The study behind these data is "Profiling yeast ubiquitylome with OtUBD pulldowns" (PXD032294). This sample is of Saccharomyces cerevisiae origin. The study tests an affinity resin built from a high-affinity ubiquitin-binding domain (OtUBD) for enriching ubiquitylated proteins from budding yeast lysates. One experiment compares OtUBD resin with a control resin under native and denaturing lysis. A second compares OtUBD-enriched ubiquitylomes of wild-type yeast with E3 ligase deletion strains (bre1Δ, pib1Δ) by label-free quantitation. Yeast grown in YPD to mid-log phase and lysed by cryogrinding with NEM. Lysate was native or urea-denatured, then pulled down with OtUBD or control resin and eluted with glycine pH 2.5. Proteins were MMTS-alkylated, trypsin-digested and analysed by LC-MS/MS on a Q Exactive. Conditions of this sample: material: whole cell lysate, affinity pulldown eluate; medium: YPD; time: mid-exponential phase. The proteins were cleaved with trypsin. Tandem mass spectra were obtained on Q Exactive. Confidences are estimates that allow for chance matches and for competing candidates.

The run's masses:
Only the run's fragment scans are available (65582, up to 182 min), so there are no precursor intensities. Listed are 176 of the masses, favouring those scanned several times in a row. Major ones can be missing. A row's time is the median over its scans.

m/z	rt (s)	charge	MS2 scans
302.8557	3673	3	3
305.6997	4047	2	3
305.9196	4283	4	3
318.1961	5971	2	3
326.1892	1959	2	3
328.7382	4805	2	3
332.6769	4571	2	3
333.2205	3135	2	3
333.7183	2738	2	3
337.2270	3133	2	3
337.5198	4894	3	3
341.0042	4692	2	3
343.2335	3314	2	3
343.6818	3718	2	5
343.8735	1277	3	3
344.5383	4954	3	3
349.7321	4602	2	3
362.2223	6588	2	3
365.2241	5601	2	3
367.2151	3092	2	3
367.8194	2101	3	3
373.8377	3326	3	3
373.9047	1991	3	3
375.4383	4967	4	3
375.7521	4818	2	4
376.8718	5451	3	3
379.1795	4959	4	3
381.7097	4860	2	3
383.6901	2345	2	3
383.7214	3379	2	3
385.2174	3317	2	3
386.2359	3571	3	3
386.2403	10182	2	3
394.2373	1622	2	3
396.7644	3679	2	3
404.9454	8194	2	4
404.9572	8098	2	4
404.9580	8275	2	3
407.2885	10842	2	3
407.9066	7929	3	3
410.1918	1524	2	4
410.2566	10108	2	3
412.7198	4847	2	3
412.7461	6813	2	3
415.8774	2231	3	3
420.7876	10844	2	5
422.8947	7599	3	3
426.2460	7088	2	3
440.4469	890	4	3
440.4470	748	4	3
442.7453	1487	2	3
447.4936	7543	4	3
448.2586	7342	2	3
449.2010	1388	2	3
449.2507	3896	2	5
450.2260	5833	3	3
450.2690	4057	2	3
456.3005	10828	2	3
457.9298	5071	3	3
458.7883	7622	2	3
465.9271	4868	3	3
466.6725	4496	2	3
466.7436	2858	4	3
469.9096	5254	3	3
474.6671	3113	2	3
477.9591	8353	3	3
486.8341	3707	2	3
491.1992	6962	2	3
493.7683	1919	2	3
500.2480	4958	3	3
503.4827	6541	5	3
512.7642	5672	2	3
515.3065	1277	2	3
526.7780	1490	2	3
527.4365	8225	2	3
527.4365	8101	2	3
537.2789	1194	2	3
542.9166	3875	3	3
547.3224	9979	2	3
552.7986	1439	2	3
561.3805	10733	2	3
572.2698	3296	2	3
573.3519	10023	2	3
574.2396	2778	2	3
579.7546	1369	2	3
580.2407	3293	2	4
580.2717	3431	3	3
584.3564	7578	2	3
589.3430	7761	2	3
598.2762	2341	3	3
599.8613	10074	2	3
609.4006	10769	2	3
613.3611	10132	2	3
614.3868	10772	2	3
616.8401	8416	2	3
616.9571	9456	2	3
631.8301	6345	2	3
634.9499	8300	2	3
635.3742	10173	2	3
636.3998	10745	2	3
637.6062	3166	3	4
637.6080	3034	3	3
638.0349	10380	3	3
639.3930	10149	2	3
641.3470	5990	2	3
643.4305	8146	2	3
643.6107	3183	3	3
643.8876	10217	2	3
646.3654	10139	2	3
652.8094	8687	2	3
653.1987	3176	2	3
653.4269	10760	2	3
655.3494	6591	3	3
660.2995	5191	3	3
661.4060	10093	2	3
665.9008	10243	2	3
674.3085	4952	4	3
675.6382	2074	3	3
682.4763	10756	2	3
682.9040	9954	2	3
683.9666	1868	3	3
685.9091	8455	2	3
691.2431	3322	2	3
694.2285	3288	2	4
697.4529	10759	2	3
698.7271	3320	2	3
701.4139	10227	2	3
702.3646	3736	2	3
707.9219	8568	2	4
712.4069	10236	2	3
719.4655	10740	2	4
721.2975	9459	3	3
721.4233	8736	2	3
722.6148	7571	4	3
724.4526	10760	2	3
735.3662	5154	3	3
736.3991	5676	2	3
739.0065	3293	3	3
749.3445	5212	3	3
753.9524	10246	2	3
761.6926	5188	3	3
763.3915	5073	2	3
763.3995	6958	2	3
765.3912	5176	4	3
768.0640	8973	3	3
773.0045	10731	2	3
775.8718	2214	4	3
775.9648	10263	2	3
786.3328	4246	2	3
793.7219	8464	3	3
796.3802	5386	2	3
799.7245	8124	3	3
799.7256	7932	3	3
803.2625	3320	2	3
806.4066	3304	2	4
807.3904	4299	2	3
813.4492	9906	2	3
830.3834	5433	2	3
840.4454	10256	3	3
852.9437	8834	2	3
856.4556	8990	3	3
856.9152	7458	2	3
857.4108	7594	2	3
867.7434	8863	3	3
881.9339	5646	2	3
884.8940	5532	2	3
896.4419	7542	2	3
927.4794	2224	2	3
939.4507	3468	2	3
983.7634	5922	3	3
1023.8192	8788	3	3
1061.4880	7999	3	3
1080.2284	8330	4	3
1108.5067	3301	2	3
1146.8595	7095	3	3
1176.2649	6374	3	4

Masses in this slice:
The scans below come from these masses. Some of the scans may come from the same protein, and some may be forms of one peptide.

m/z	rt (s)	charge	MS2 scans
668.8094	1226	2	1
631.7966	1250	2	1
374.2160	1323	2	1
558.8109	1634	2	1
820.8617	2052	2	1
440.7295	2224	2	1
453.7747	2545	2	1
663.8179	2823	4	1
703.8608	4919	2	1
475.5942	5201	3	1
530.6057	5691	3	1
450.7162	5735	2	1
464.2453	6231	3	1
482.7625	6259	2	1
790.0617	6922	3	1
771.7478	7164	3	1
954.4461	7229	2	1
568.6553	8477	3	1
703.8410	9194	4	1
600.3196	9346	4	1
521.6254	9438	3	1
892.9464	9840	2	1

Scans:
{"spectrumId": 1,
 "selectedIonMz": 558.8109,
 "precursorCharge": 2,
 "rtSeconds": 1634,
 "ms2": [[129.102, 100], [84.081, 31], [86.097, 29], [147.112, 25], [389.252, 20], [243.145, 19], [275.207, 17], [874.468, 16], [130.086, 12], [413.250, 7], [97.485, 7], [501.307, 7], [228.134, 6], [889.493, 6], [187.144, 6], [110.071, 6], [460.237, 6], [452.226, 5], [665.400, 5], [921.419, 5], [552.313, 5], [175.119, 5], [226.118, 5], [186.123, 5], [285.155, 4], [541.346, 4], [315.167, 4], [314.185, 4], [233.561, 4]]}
Best candidate: LNSHLYNKK
Probability: 0.99
Also possible: none
Peaks accounted for: imm. K-NH3 = 84.081; imm. L/I = 86.097; imm. H = 110.071; y1-H2O = 129.102; y1-NH3 = 130.086; y1 = 147.112; b2 = 228.134; y2 = 275.207; b3 = 315.167; y3 = 389.252; b4 = 452.226; y4 = 552.313; y5 = 665.400; y7 = 889.493

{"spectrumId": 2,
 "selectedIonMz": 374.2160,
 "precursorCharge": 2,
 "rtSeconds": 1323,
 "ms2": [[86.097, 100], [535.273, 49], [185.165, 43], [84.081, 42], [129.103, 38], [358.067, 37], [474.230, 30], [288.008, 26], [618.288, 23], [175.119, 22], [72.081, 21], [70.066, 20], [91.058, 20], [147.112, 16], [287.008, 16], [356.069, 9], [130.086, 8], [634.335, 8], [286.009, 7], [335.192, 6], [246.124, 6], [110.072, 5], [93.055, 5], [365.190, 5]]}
Best candidate: LVAESTK
Probability: 0.95
Also possible: none
Peaks accounted for: imm. V = 72.081; imm. K-NH3 = 84.081; imm. L/I = 86.097; y1-H2O = 129.103; y1-NH3 = 130.086; y1 = 147.112; a2 = 185.165; y3 = 335.192; y5 = 535.273; y6 = 634.335

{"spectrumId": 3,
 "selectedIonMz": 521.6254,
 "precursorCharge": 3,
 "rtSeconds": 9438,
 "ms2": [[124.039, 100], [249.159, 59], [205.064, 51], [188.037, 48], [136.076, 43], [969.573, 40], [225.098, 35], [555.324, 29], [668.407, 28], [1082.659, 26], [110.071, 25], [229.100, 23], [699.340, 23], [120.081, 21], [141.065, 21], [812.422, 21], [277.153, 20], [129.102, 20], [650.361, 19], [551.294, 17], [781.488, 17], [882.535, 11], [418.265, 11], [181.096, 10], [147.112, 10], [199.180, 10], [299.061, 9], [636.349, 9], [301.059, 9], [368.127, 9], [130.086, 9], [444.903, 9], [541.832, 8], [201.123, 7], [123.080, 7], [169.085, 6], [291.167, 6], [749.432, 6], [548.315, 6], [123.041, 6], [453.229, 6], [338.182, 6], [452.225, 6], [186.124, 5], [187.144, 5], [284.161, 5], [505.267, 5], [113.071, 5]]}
Best candidate: GM(ox)YILSTILHSLAK
Probability: 0.99
Also possible: none
Peaks accounted for: imm. H = 110.071; y1-H2O = 129.102; y1-NH3 = 130.086; imm. Y = 136.076; b2-CH4SO = 141.065; y1 = 147.112; y2-NH3 = 201.123; b2 = 205.064; int. LHS = 338.182; b3 = 368.127; y4 = 418.265; y10++ = 541.832; y5 = 555.324; y6 = 668.407; y7 = 781.488; y8 = 882.535; y9 = 969.573; y10 = 1082.659

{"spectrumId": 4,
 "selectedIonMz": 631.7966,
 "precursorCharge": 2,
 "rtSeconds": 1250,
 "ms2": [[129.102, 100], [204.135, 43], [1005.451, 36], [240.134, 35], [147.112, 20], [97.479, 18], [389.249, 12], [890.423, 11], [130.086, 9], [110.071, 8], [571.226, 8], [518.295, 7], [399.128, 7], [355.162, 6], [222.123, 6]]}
Best candidate: EKDTDQNLDGK
Probability: 0.90
Also possible: none
Peaks accounted for: y1-H2O = 129.102; y1-NH3 = 130.086; y1 = 147.112; y2 = 204.135; b2-H2O = 240.134; b3-H2O = 355.162; b5-H2O = 571.226; y8 = 890.423; y9 = 1005.451

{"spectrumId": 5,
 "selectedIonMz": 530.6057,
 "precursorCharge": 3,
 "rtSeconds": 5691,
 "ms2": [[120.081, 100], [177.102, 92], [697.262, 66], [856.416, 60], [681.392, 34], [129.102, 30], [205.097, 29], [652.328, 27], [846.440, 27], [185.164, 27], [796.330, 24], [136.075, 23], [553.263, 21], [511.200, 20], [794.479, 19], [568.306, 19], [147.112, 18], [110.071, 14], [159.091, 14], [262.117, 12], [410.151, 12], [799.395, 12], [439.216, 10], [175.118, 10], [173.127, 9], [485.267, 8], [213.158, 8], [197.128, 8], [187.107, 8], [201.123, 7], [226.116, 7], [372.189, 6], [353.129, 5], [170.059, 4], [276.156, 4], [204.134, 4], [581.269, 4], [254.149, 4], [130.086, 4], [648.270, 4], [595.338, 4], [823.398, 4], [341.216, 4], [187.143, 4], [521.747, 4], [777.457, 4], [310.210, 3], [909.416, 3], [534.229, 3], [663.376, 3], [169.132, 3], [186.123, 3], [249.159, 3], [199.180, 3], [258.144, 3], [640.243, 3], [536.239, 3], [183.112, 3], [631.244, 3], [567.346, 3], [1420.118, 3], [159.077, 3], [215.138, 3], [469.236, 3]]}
Best candidate: NKEPVLLVGETGC(mmts)GK
Probability: 0.99
Also possible: none
Peaks accounted for: y1-H2O = 129.102; y1-NH3 = 130.086; y1 = 147.112; y2-H2O = 186.123; y2-NH3 = 187.107; y2 = 204.134; b2-NH3 = 226.116; int. PVL = 310.210; y3 = 353.129; b3 = 372.189; y4 = 410.151; b4 = 469.236; y5 = 511.200; b5 = 568.306; y6 = 640.243; b6-H2O = 663.376; b6 = 681.392; y7 = 697.262; b7-NH3 = 777.457; b7 = 794.479; y8 = 796.330; y9 = 909.416

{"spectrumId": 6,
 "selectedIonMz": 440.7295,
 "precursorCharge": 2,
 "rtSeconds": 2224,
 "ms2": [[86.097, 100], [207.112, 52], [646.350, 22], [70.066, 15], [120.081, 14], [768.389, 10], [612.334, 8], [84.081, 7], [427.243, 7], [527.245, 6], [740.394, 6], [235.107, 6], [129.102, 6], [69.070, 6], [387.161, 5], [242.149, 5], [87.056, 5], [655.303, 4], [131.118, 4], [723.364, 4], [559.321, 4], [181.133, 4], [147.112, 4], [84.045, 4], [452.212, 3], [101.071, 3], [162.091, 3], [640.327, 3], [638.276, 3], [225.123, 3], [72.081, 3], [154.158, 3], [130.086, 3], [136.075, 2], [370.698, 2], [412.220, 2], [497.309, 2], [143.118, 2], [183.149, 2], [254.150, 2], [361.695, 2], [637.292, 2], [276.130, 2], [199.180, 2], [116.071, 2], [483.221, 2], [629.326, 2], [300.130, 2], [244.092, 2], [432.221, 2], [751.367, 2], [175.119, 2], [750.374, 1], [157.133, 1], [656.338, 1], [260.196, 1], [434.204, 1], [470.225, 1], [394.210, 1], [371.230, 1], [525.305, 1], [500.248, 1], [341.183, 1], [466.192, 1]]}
Best candidate: SFSGNQIK
Probability: 0.95
Also possible: none
Peaks accounted for: imm. Q-NH3 = 84.045; imm. K-NH3 = 84.081; imm. L/I = 86.097; imm. N = 87.056; imm. Q = 101.071; imm. F = 120.081; y1-H2O = 129.102; y1-NH3 = 130.086; y1 = 147.112; a2 = 207.112; b2 = 235.107; int. QI = 242.149; y2 = 260.196; int. GNQ = 300.130; y3-NH3 = 371.230; int. SGNQ = 387.161; y5 = 559.321; y6-NH3 = 629.326; y6 = 646.350

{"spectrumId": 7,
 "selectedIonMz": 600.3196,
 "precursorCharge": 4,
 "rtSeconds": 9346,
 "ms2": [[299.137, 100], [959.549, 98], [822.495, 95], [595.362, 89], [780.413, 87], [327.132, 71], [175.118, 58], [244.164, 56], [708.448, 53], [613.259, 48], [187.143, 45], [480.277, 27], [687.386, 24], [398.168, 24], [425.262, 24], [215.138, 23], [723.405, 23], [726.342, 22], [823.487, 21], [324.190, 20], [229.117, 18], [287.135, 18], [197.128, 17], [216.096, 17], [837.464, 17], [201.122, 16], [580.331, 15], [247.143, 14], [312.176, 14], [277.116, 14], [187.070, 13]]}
Best candidate: YYASQIIDAVDSLHNIGIIHR
Probability: 0.99
Also possible: none
Peaks accounted for: y1 = 175.118; int. DA = 187.070; int. SL = 201.122; int. SQ = 216.096; int. ID = 229.117; int. ASQ = 287.135; a2 = 299.137; y2 = 312.176; b2 = 327.132; b3 = 398.168; y3 = 425.262; y8++ = 480.277; y10++ = 580.331; y5 = 595.362; b5 = 613.259; y12++ = 687.386; y6 = 708.448; b6 = 726.342; y14++ = 780.413; y7 = 822.495; y8 = 959.549

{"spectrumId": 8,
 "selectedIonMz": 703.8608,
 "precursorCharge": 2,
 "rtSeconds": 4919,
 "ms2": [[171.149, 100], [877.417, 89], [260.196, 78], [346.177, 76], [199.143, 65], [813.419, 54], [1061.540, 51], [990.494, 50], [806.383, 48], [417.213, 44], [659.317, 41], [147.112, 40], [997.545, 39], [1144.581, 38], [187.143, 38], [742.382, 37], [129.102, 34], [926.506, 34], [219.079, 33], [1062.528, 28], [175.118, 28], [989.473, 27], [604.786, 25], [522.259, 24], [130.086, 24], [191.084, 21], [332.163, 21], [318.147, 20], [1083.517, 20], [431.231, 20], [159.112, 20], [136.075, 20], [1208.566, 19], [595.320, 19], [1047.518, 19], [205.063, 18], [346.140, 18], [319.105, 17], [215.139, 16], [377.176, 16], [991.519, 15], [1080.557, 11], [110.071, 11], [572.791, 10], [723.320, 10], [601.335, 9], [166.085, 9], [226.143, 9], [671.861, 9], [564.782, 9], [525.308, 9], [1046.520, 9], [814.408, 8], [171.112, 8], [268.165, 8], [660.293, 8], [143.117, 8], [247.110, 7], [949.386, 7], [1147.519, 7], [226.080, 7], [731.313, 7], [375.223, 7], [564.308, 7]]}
Best candidate: VVM(ox)ALAFHM(ox)DIK
Probability: 0.99
Also possible: none
Peaks accounted for: imm. H = 110.071; y1-H2O = 129.102; y1-NH3 = 130.086; y1 = 147.112; a2 = 171.149; int. M(ox)A-CO = 191.084; b2 = 199.143; int. M(ox)A = 219.079; int. VM(ox) = 247.110; y2 = 260.196; int. VM(ox)A = 318.147; int. M(ox)AL = 332.163; b3 = 346.177; y3 = 375.223; b4 = 417.213; int. VM(ox)AL = 431.231; y4 = 522.259; y10-CH4SO++ = 572.791; y5-CH4SO = 595.320; b6 = 601.335; y10++ = 604.786; y5 = 659.317; precursor-CH4SO++ = 671.861; y6-CH4SO = 742.382; y6 = 806.383; y7-CH4SO = 813.419; y7 = 877.417; y8-CH4SO = 926.506; y8 = 990.494; y9-CH4SO = 997.545; y9 = 1061.540; b10-CH4SO = 1083.517; y10-CH4SO = 1144.581; b10 = 1147.519; y10 = 1208.566

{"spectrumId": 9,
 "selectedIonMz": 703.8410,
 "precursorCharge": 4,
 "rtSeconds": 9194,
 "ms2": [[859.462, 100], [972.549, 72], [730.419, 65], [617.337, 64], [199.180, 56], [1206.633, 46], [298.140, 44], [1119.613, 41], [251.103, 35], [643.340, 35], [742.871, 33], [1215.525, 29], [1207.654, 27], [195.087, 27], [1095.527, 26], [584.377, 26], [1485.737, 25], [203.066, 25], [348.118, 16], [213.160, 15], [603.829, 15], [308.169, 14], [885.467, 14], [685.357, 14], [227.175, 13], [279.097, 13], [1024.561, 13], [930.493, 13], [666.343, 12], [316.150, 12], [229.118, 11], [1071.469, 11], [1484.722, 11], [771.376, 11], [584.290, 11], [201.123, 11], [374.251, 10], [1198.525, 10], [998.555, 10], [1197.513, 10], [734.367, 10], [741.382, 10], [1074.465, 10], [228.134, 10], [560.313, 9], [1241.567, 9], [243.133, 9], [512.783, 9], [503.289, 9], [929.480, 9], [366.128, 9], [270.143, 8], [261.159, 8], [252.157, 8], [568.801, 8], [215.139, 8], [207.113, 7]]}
Best candidate: DSLLGHFEGDSGIDYSFLELNEAKR
Probability: 0.99
Also possible: none
Peaks accounted for: int. GH = 195.087; int. LL-CO = 199.180; int. SL = 201.123; b2 = 203.066; int. LE-CO = 215.139; int. LL = 227.175; int. LN = 228.134; int. ID = 229.118; int. LE = 243.133; int. YS = 251.103; int. FL = 261.159; int. DY = 279.097; b3-H2O = 298.140; int. LGH = 308.169; b3 = 316.150; int. DYS-H2O = 348.118; int. DYS = 366.128; y3 = 374.251; y4 = 503.289; y9++ = 560.313; y10++ = 603.829; y5 = 617.337; y11++ = 685.357; y6 = 730.419; y12-NH3++ = 734.367; y12++ = 742.871; y7 = 859.462; y8 = 972.549; b10 = 1071.469; y19++ = 1095.527; y9 = 1119.613; b12-H2O = 1197.513; b12-H2O 13C = 1198.525; y10 = 1206.633; b12 = 1215.525; y12 = 1484.722

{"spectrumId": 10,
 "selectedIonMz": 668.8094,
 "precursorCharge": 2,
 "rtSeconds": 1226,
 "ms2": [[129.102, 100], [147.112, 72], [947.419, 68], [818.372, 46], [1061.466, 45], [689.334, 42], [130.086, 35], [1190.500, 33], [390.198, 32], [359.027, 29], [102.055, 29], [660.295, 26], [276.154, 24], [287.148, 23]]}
Best candidate: FRQEQEENEK
Probability: 0.99
Also possible: none
Peaks accounted for: imm. E = 102.055; y1-H2O = 129.102; y1-NH3 = 130.086; y1 = 147.112; y2 = 276.154; b2-NH3 = 287.148; y3 = 390.198; precursor-NH3++ = 660.295; b5 = 689.334; b6 = 818.372; b7 = 947.419; b8 = 1061.466; b9 = 1190.500

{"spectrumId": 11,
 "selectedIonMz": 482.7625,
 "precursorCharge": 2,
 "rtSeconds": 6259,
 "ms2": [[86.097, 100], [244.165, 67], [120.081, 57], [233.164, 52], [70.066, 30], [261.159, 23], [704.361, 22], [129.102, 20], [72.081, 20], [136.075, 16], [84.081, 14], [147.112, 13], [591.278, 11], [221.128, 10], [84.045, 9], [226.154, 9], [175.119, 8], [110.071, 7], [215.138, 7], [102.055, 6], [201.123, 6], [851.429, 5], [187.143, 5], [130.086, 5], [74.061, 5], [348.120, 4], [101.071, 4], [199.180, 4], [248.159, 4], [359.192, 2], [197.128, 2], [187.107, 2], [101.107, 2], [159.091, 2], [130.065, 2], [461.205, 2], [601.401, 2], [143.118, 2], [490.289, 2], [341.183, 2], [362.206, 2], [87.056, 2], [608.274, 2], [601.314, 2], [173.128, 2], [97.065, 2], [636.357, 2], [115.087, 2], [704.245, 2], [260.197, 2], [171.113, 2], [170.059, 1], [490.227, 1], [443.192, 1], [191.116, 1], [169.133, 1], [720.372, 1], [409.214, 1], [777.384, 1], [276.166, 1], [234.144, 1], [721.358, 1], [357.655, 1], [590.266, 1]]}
Best candidate: LFLTMDPK
Probability: 0.99
Also possible: none
Peaks accounted for: imm. P = 70.066; imm. T = 74.061; imm. K-NH3 = 84.081; imm. L/I = 86.097; imm. K = 101.107; imm. F = 120.081; y1-H2O = 129.102; y1-NH3 = 130.086; y1 = 147.112; int. LT-CO = 187.143; int. LT-H2O = 197.128; int. LT = 215.138; y2-H2O = 226.154; a2 = 233.164; y2 = 244.165; b2 = 261.159; y3-H2O = 341.183; int. TMD = 348.120; y3 = 359.192; int. FLT = 362.206; int. LTMD = 461.205; y4 = 490.227; y5 = 591.278; y6 = 704.361; b6 = 721.358; y7 = 851.429

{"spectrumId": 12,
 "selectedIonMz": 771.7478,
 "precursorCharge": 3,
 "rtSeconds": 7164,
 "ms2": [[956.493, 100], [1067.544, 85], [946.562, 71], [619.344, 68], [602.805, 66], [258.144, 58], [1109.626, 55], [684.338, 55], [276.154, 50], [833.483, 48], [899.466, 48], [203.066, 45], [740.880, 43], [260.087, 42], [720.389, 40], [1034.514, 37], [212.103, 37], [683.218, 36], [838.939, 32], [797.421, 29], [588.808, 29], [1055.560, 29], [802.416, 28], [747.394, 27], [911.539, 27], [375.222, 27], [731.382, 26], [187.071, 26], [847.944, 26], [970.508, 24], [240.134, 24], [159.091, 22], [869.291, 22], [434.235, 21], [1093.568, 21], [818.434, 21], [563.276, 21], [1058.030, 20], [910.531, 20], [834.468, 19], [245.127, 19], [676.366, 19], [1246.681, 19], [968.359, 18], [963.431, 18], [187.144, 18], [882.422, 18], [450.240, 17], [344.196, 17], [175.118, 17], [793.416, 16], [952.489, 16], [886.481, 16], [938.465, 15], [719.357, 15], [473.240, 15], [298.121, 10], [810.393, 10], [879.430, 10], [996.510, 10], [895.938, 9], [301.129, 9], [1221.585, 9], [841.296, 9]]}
Best candidate: KGPNTIQEQAHYIITPFVEK
Probability: 0.90
Also possible: none
Peaks accounted for: int. PN = 212.103; int. PF = 245.127; y2-H2O = 258.144; y2 = 276.154; int. HY = 301.129; int. PFV = 344.196; y3 = 375.222; int. PFVE = 473.240; b11++ = 602.805; y5 = 619.344; b12++ = 684.338; y6 = 720.389; b13++ = 740.880; b14++ = 797.421; y7 = 833.483; b15-H2O++ = 838.939; b15++ = 847.944; y8 = 946.562; b9 = 996.510; y18-H2O++ = 1055.560; b10 = 1067.544; y9 = 1109.626; y10 = 1246.681

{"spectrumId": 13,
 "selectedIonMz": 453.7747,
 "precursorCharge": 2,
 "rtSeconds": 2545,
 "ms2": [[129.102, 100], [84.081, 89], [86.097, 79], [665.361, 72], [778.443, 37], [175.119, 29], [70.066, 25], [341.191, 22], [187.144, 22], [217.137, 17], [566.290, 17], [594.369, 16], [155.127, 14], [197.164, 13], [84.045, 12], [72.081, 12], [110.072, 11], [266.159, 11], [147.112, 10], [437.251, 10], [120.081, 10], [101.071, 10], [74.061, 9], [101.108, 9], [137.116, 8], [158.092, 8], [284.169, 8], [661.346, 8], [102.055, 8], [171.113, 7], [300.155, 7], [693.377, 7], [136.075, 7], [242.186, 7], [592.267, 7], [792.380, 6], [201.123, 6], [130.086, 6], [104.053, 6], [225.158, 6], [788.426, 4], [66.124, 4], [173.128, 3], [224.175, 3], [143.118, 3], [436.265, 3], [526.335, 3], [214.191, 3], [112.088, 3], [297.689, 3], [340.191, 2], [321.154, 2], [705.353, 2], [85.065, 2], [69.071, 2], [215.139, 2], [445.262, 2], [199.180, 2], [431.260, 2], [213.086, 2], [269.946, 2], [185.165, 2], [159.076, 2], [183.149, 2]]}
Best candidate: KIVEVYR
Probability: 0.99
Also possible: none
Peaks accounted for: imm. V = 72.081; imm. E-H2O = 84.045; imm. K-NH3 = 84.081; imm. L/I = 86.097; a1 = 101.108; imm. E = 102.055; imm. R-NH3 = 112.088; imm. Y = 136.075; y1-NH3 = 158.092; y1 = 175.119; a2 = 214.191; b2-H2O = 224.175; b2-NH3 = 225.158; b2 = 242.186; y2-NH3 = 321.154; y3 = 437.251; precursor-NH3++ = 445.262; y4 = 566.290; y5 = 665.361; y6 = 778.443

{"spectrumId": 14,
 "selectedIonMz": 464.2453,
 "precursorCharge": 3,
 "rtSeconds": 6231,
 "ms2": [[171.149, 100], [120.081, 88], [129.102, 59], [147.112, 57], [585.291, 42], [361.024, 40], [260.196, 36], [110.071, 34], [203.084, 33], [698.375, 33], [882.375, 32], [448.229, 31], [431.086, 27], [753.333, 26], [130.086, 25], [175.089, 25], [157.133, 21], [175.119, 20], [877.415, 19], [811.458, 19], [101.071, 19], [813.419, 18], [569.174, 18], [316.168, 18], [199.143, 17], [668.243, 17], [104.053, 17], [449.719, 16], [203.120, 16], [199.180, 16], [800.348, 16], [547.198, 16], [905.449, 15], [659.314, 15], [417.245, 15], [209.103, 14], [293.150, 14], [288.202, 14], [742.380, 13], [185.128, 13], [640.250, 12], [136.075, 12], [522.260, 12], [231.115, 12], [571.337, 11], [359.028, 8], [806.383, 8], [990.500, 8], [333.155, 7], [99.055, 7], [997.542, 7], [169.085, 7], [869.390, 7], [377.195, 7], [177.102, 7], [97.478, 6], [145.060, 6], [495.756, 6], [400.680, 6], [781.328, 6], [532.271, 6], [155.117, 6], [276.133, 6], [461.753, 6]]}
Relative to scan 8, the neutral mass is about 15.99 Da lighter. Recurring here: scan 8's b2, y1, y2, y4, y5, y6, y7 and y8.
Best candidate: VVMALAFHM(ox)DIK
Probability: 0.99
Also possible: none
Peaks accounted for: imm. M = 104.053; imm. H = 110.071; imm. F = 120.081; y1-H2O = 129.102; y1-NH3 = 130.086; y1 = 147.112; a2 = 171.149; b2 = 199.143; y2 = 260.196; int. MAL = 316.168; y8++ = 495.756; y4 = 522.260; int. FHM(ox)D = 547.198; y5 = 659.314; y6-CH4SO = 742.380; y6 = 806.383; y7-CH4SO = 813.419; y7 = 877.415; y8 = 990.500; y9-CH4SO = 997.542

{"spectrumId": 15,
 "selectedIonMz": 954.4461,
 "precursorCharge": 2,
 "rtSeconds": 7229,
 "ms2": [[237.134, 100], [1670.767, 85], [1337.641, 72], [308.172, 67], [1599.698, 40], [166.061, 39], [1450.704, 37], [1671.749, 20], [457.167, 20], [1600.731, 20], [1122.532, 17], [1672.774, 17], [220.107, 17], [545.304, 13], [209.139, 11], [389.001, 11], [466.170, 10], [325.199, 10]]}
Best candidate: VHAC(mmts)IGGTSFVEDAEGLR isolated at M+1
Probability: 0.90
Also possible: none
Peaks accounted for: a2 = 209.139; b2 = 237.134; b3 = 308.172; b4 = 457.167; y5 = 545.304; y10 = 1122.532; y13 = 1337.641; y14 = 1450.704; y15 = 1599.698; y16 = 1670.767

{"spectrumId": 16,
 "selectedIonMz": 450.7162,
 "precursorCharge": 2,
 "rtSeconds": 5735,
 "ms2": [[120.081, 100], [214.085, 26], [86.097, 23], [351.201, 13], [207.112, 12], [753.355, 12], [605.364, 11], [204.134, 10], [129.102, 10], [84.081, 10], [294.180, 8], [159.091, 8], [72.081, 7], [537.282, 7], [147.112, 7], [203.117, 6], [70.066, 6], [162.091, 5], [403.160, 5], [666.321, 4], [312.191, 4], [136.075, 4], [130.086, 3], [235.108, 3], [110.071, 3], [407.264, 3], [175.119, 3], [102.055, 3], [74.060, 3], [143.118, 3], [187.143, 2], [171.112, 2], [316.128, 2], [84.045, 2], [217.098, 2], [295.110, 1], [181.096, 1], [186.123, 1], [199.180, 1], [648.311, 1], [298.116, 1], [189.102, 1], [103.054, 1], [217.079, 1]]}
Best candidate: FSEWFGK
Probability: 0.99
Also possible: none
Peaks accounted for: imm. E-H2O = 84.045; imm. K-NH3 = 84.081; imm. E = 102.055; imm. F = 120.081; y1-H2O = 129.102; y1-NH3 = 130.086; y1 = 147.112; imm. W = 159.091; y2-H2O = 186.123; y2 = 204.134; a2 = 207.112; b2-H2O = 217.098; b2 = 235.108; int. EW-H2O = 298.116; int. EW = 316.128; y3 = 351.201; int. SEW = 403.160; y4 = 537.282; y5-H2O = 648.311; y5 = 666.321; y6 = 753.355

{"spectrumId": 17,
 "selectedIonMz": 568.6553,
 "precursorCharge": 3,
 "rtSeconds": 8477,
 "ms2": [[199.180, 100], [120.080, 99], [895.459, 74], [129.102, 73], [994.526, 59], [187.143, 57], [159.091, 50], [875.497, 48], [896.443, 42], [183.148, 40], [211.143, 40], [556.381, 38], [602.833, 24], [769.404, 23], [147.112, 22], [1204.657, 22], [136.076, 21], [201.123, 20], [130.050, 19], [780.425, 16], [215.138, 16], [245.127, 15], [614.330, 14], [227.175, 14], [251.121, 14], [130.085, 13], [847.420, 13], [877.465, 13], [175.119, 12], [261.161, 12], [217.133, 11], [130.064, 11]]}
Best candidate: IIWSPIVDSLYNKR
Probability: 0.90
Also possible: none
Peaks accounted for: imm. Y = 136.076; imm. W = 159.091; y1 = 175.119; a2 = 199.180; b2 = 227.175; y10++ = 602.833; y6 = 780.425; y7-H2O = 877.465; y7 = 895.459; y8 = 994.526; y10 = 1204.657

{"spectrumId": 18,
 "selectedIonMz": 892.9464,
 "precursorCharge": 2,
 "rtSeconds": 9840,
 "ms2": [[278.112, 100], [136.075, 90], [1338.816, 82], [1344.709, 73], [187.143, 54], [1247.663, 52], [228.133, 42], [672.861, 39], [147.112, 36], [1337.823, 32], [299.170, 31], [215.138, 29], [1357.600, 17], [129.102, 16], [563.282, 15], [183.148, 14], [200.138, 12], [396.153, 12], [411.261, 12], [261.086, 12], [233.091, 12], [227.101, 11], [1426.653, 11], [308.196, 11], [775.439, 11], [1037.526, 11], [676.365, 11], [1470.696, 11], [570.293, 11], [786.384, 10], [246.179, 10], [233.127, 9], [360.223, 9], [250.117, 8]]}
Best candidate: YNYPPIFDVLWTEK
Probability: 0.99
Also possible: none
Peaks accounted for: y1-H2O = 129.102; imm. Y = 136.075; y1 = 147.112; a2 = 250.117; b2-NH3 = 261.086; b2 = 278.112; int. PPI = 308.196; y4 = 563.282; int. PPIFD = 570.293; y11++ = 672.861; y5 = 676.365; y6 = 775.439; y8 = 1037.526; y10 = 1247.663; y11 = 1344.709

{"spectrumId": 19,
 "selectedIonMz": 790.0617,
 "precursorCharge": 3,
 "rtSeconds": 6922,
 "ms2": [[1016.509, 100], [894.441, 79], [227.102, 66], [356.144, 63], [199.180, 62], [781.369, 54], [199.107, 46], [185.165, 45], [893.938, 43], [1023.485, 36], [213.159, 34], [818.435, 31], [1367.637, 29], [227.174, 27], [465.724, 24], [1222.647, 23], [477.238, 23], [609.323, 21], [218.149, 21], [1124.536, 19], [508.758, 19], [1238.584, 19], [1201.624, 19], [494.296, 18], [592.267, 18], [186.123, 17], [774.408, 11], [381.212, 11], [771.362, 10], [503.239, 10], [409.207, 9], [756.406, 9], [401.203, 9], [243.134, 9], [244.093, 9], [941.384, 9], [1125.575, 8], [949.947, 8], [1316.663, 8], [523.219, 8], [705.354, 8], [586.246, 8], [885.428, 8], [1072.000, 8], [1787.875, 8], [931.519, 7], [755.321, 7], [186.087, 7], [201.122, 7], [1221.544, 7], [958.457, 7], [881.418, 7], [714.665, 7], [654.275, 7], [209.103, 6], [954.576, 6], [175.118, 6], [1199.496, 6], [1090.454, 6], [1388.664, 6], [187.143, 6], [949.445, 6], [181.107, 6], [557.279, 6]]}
Best candidate: ILPEEPSNTADGKPYFDLYAK
Probability: 0.99
Also possible: none
Peaks accounted for: a2 = 199.180; y2-NH3 = 201.122; y2 = 218.149; b2 = 227.174; int. ADG = 244.093; int. PEE = 356.144; y3 = 381.212; y4 = 494.296; y8++ = 508.758; int. PYFD = 523.219; int. PSNTAD = 586.246; y5 = 609.323; int. PEEPSN = 654.275; y16-NH3++ = 885.428; y16++ = 893.938; y16++ 13C = 894.441; y17-H2O++ = 949.445; y17-NH3++ = 949.947; y17++ = 958.457; y8 = 1016.509; y10 = 1201.624; y11 = 1316.663

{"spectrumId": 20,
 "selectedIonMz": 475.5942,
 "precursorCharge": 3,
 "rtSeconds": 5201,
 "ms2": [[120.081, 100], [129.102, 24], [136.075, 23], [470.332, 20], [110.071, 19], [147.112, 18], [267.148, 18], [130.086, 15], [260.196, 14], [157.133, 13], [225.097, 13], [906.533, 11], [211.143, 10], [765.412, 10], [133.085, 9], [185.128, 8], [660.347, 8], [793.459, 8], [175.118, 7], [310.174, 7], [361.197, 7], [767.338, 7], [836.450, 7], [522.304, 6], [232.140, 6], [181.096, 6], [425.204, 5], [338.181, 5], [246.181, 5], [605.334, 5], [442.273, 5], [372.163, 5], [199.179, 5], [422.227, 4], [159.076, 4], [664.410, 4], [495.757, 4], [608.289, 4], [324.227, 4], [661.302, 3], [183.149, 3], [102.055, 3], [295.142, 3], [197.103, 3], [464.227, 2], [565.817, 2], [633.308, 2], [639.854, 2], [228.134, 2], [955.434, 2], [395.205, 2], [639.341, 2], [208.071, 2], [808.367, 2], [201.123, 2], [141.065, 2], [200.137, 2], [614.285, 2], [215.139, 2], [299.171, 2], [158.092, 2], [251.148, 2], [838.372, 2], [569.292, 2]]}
Best candidate: FFSHLEGHPLLK
Probability: 0.99
Also possible: none
Peaks accounted for: imm. E = 102.055; imm. H = 110.071; imm. F = 120.081; y1-H2O = 129.102; y1-NH3 = 130.086; y1 = 147.112; int. PL-CO = 183.149; int. SH-CO = 197.103; int. PL = 211.143; int. SH = 225.097; int. HL = 251.148; y2 = 260.196; a2 = 267.148; b2 = 295.142; int. PLL = 324.227; int. SHL = 338.181; int. FSH = 372.163; y4 = 470.332; y9++ = 522.304; y10++ = 565.817; y11++ = 639.341; y6 = 664.410; y7 = 793.459; y8 = 906.533; b8 = 955.434

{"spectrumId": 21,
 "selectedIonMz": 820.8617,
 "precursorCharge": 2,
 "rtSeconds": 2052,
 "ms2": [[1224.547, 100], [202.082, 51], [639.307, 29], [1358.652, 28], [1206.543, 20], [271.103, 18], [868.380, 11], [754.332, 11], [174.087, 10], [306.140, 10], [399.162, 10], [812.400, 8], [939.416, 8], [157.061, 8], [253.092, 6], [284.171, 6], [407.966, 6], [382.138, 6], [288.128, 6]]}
Best candidate: NSSQPSTANN(deam)GSNSFK
Probability: 0.90
Also possible: none
Peaks accounted for: a2 = 174.087; b2 = 202.082; b3-H2O = 271.103; b4-H2O = 399.162; y6 = 639.307; y7 = 754.332; y8 = 868.380; y9 = 939.416; y12-H2O = 1206.543; y12 = 1224.547

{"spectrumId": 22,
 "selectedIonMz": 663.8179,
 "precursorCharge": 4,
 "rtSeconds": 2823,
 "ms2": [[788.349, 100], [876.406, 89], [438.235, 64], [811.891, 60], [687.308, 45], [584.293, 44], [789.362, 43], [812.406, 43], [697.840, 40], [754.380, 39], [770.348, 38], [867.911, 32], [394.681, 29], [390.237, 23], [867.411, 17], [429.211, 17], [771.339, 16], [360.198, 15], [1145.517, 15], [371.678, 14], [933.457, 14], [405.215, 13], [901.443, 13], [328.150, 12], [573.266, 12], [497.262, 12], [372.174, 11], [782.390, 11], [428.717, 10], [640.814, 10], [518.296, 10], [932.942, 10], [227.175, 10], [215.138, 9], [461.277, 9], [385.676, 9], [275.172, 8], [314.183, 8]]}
Best candidate: KGQN(deam)GSNTIEDINNNRNPTSHANR
Probability: 0.95
Also possible: none
Peaks accounted for: int. TI = 215.138; b3 = 314.183; y3 = 360.198; b8-H2O++ = 385.676; b8++ = 394.681; b4 = 429.211; y4 = 497.262; b6 = 573.266; y5 = 584.293; y11++ = 640.814; b7 = 687.308; y12++ = 697.840; y13++ = 754.380; b8-H2O = 770.348; b8-NH3 = 771.339; y7 = 782.390; b8 = 788.349; y14++ = 811.891; y15-H2O++ = 867.411; y15-NH3++ = 867.911; y15++ = 876.406; b9 = 901.443; y16++ = 932.942; b11 = 1145.517

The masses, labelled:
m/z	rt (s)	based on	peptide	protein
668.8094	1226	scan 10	FRQEQEENEK	MDN1
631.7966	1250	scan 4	EKDTDQNLDGK	MDN1
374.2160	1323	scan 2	LVAESTK	MDN1
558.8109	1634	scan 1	LNSHLYNKK	CDC14
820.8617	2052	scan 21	NSSQPSTANN(deam)GSNSFK	CDC14
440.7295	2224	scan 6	SFSGNQIK	MDN1
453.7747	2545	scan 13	KIVEVYR	MDN1
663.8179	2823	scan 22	KGQN(deam)GSNTIEDINNNRNPTSHANR	CDC14
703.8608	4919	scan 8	VVM(ox)ALAFHM(ox)DIK	TIF1
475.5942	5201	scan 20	FFSHLEGHPLLK	MDN1
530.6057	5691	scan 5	NKEPVLLVGETGC(mmts)GK	MDN1
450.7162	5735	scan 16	FSEWFGK	MDN1
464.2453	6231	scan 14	VVMALAFHM(ox)DIK	TIF1
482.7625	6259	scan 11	LFLTMDPK	MDN1
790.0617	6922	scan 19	ILPEEPSNTADGKPYFDLYAK	PKH1
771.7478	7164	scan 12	KGPNTIQEQAHYIITPFVEK	MDN1
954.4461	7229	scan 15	VHAC(mmts)IGGTSFVEDAEGLR isolated at M+1	TIF1
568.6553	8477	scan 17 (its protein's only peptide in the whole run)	IIWSPIVDSLYNKR	YBR220C (rests on one peptide)
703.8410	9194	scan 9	DSLLGHFEGDSGIDYSFLELNEAKR	MDN1
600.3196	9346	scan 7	YYASQIIDAVDSLHNIGIIHR	PKH1
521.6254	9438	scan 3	GM(ox)YILSTILHSLAK	MDN1
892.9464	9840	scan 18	YNYPPIFDVLWTEK	MDN1

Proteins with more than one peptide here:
- Scans 1, 21 and 22: 3 peptides of Tyrosine-protein phosphatase CDC14 (CDC14, Q00684). These scans cover residues 229-237, 406-421 and 435-458 of its 551 residues.
- Scans 2, 3, 4, 5, 6, 9, 10, 11, 12, 13, 16, 18 and 20: 13 peptides of Midasin (MDN1, Q12019). These scans cover residues 206-230, 1044-1063, 1244-1250, 1360-1374, 1594-1600, 2160-2171, 2258-2265, 2752-2765, 2794-2801, 3152-3161, 4027-4040, 4170-4180 and 4786-4792 of its 4910 residues.
- Scans 7 and 19: 2 peptides of Serine/threonine-protein kinase PKH1 (PKH1, Q03407). These scans cover residues 228-248 and 273-293 of its 766 residues.
- Scans 8, 14 and 15: 2 peptides of ATP-dependent RNA helicase eIF4A (TIF1, P10081). These scans cover residues 109-138 of its 395 residues.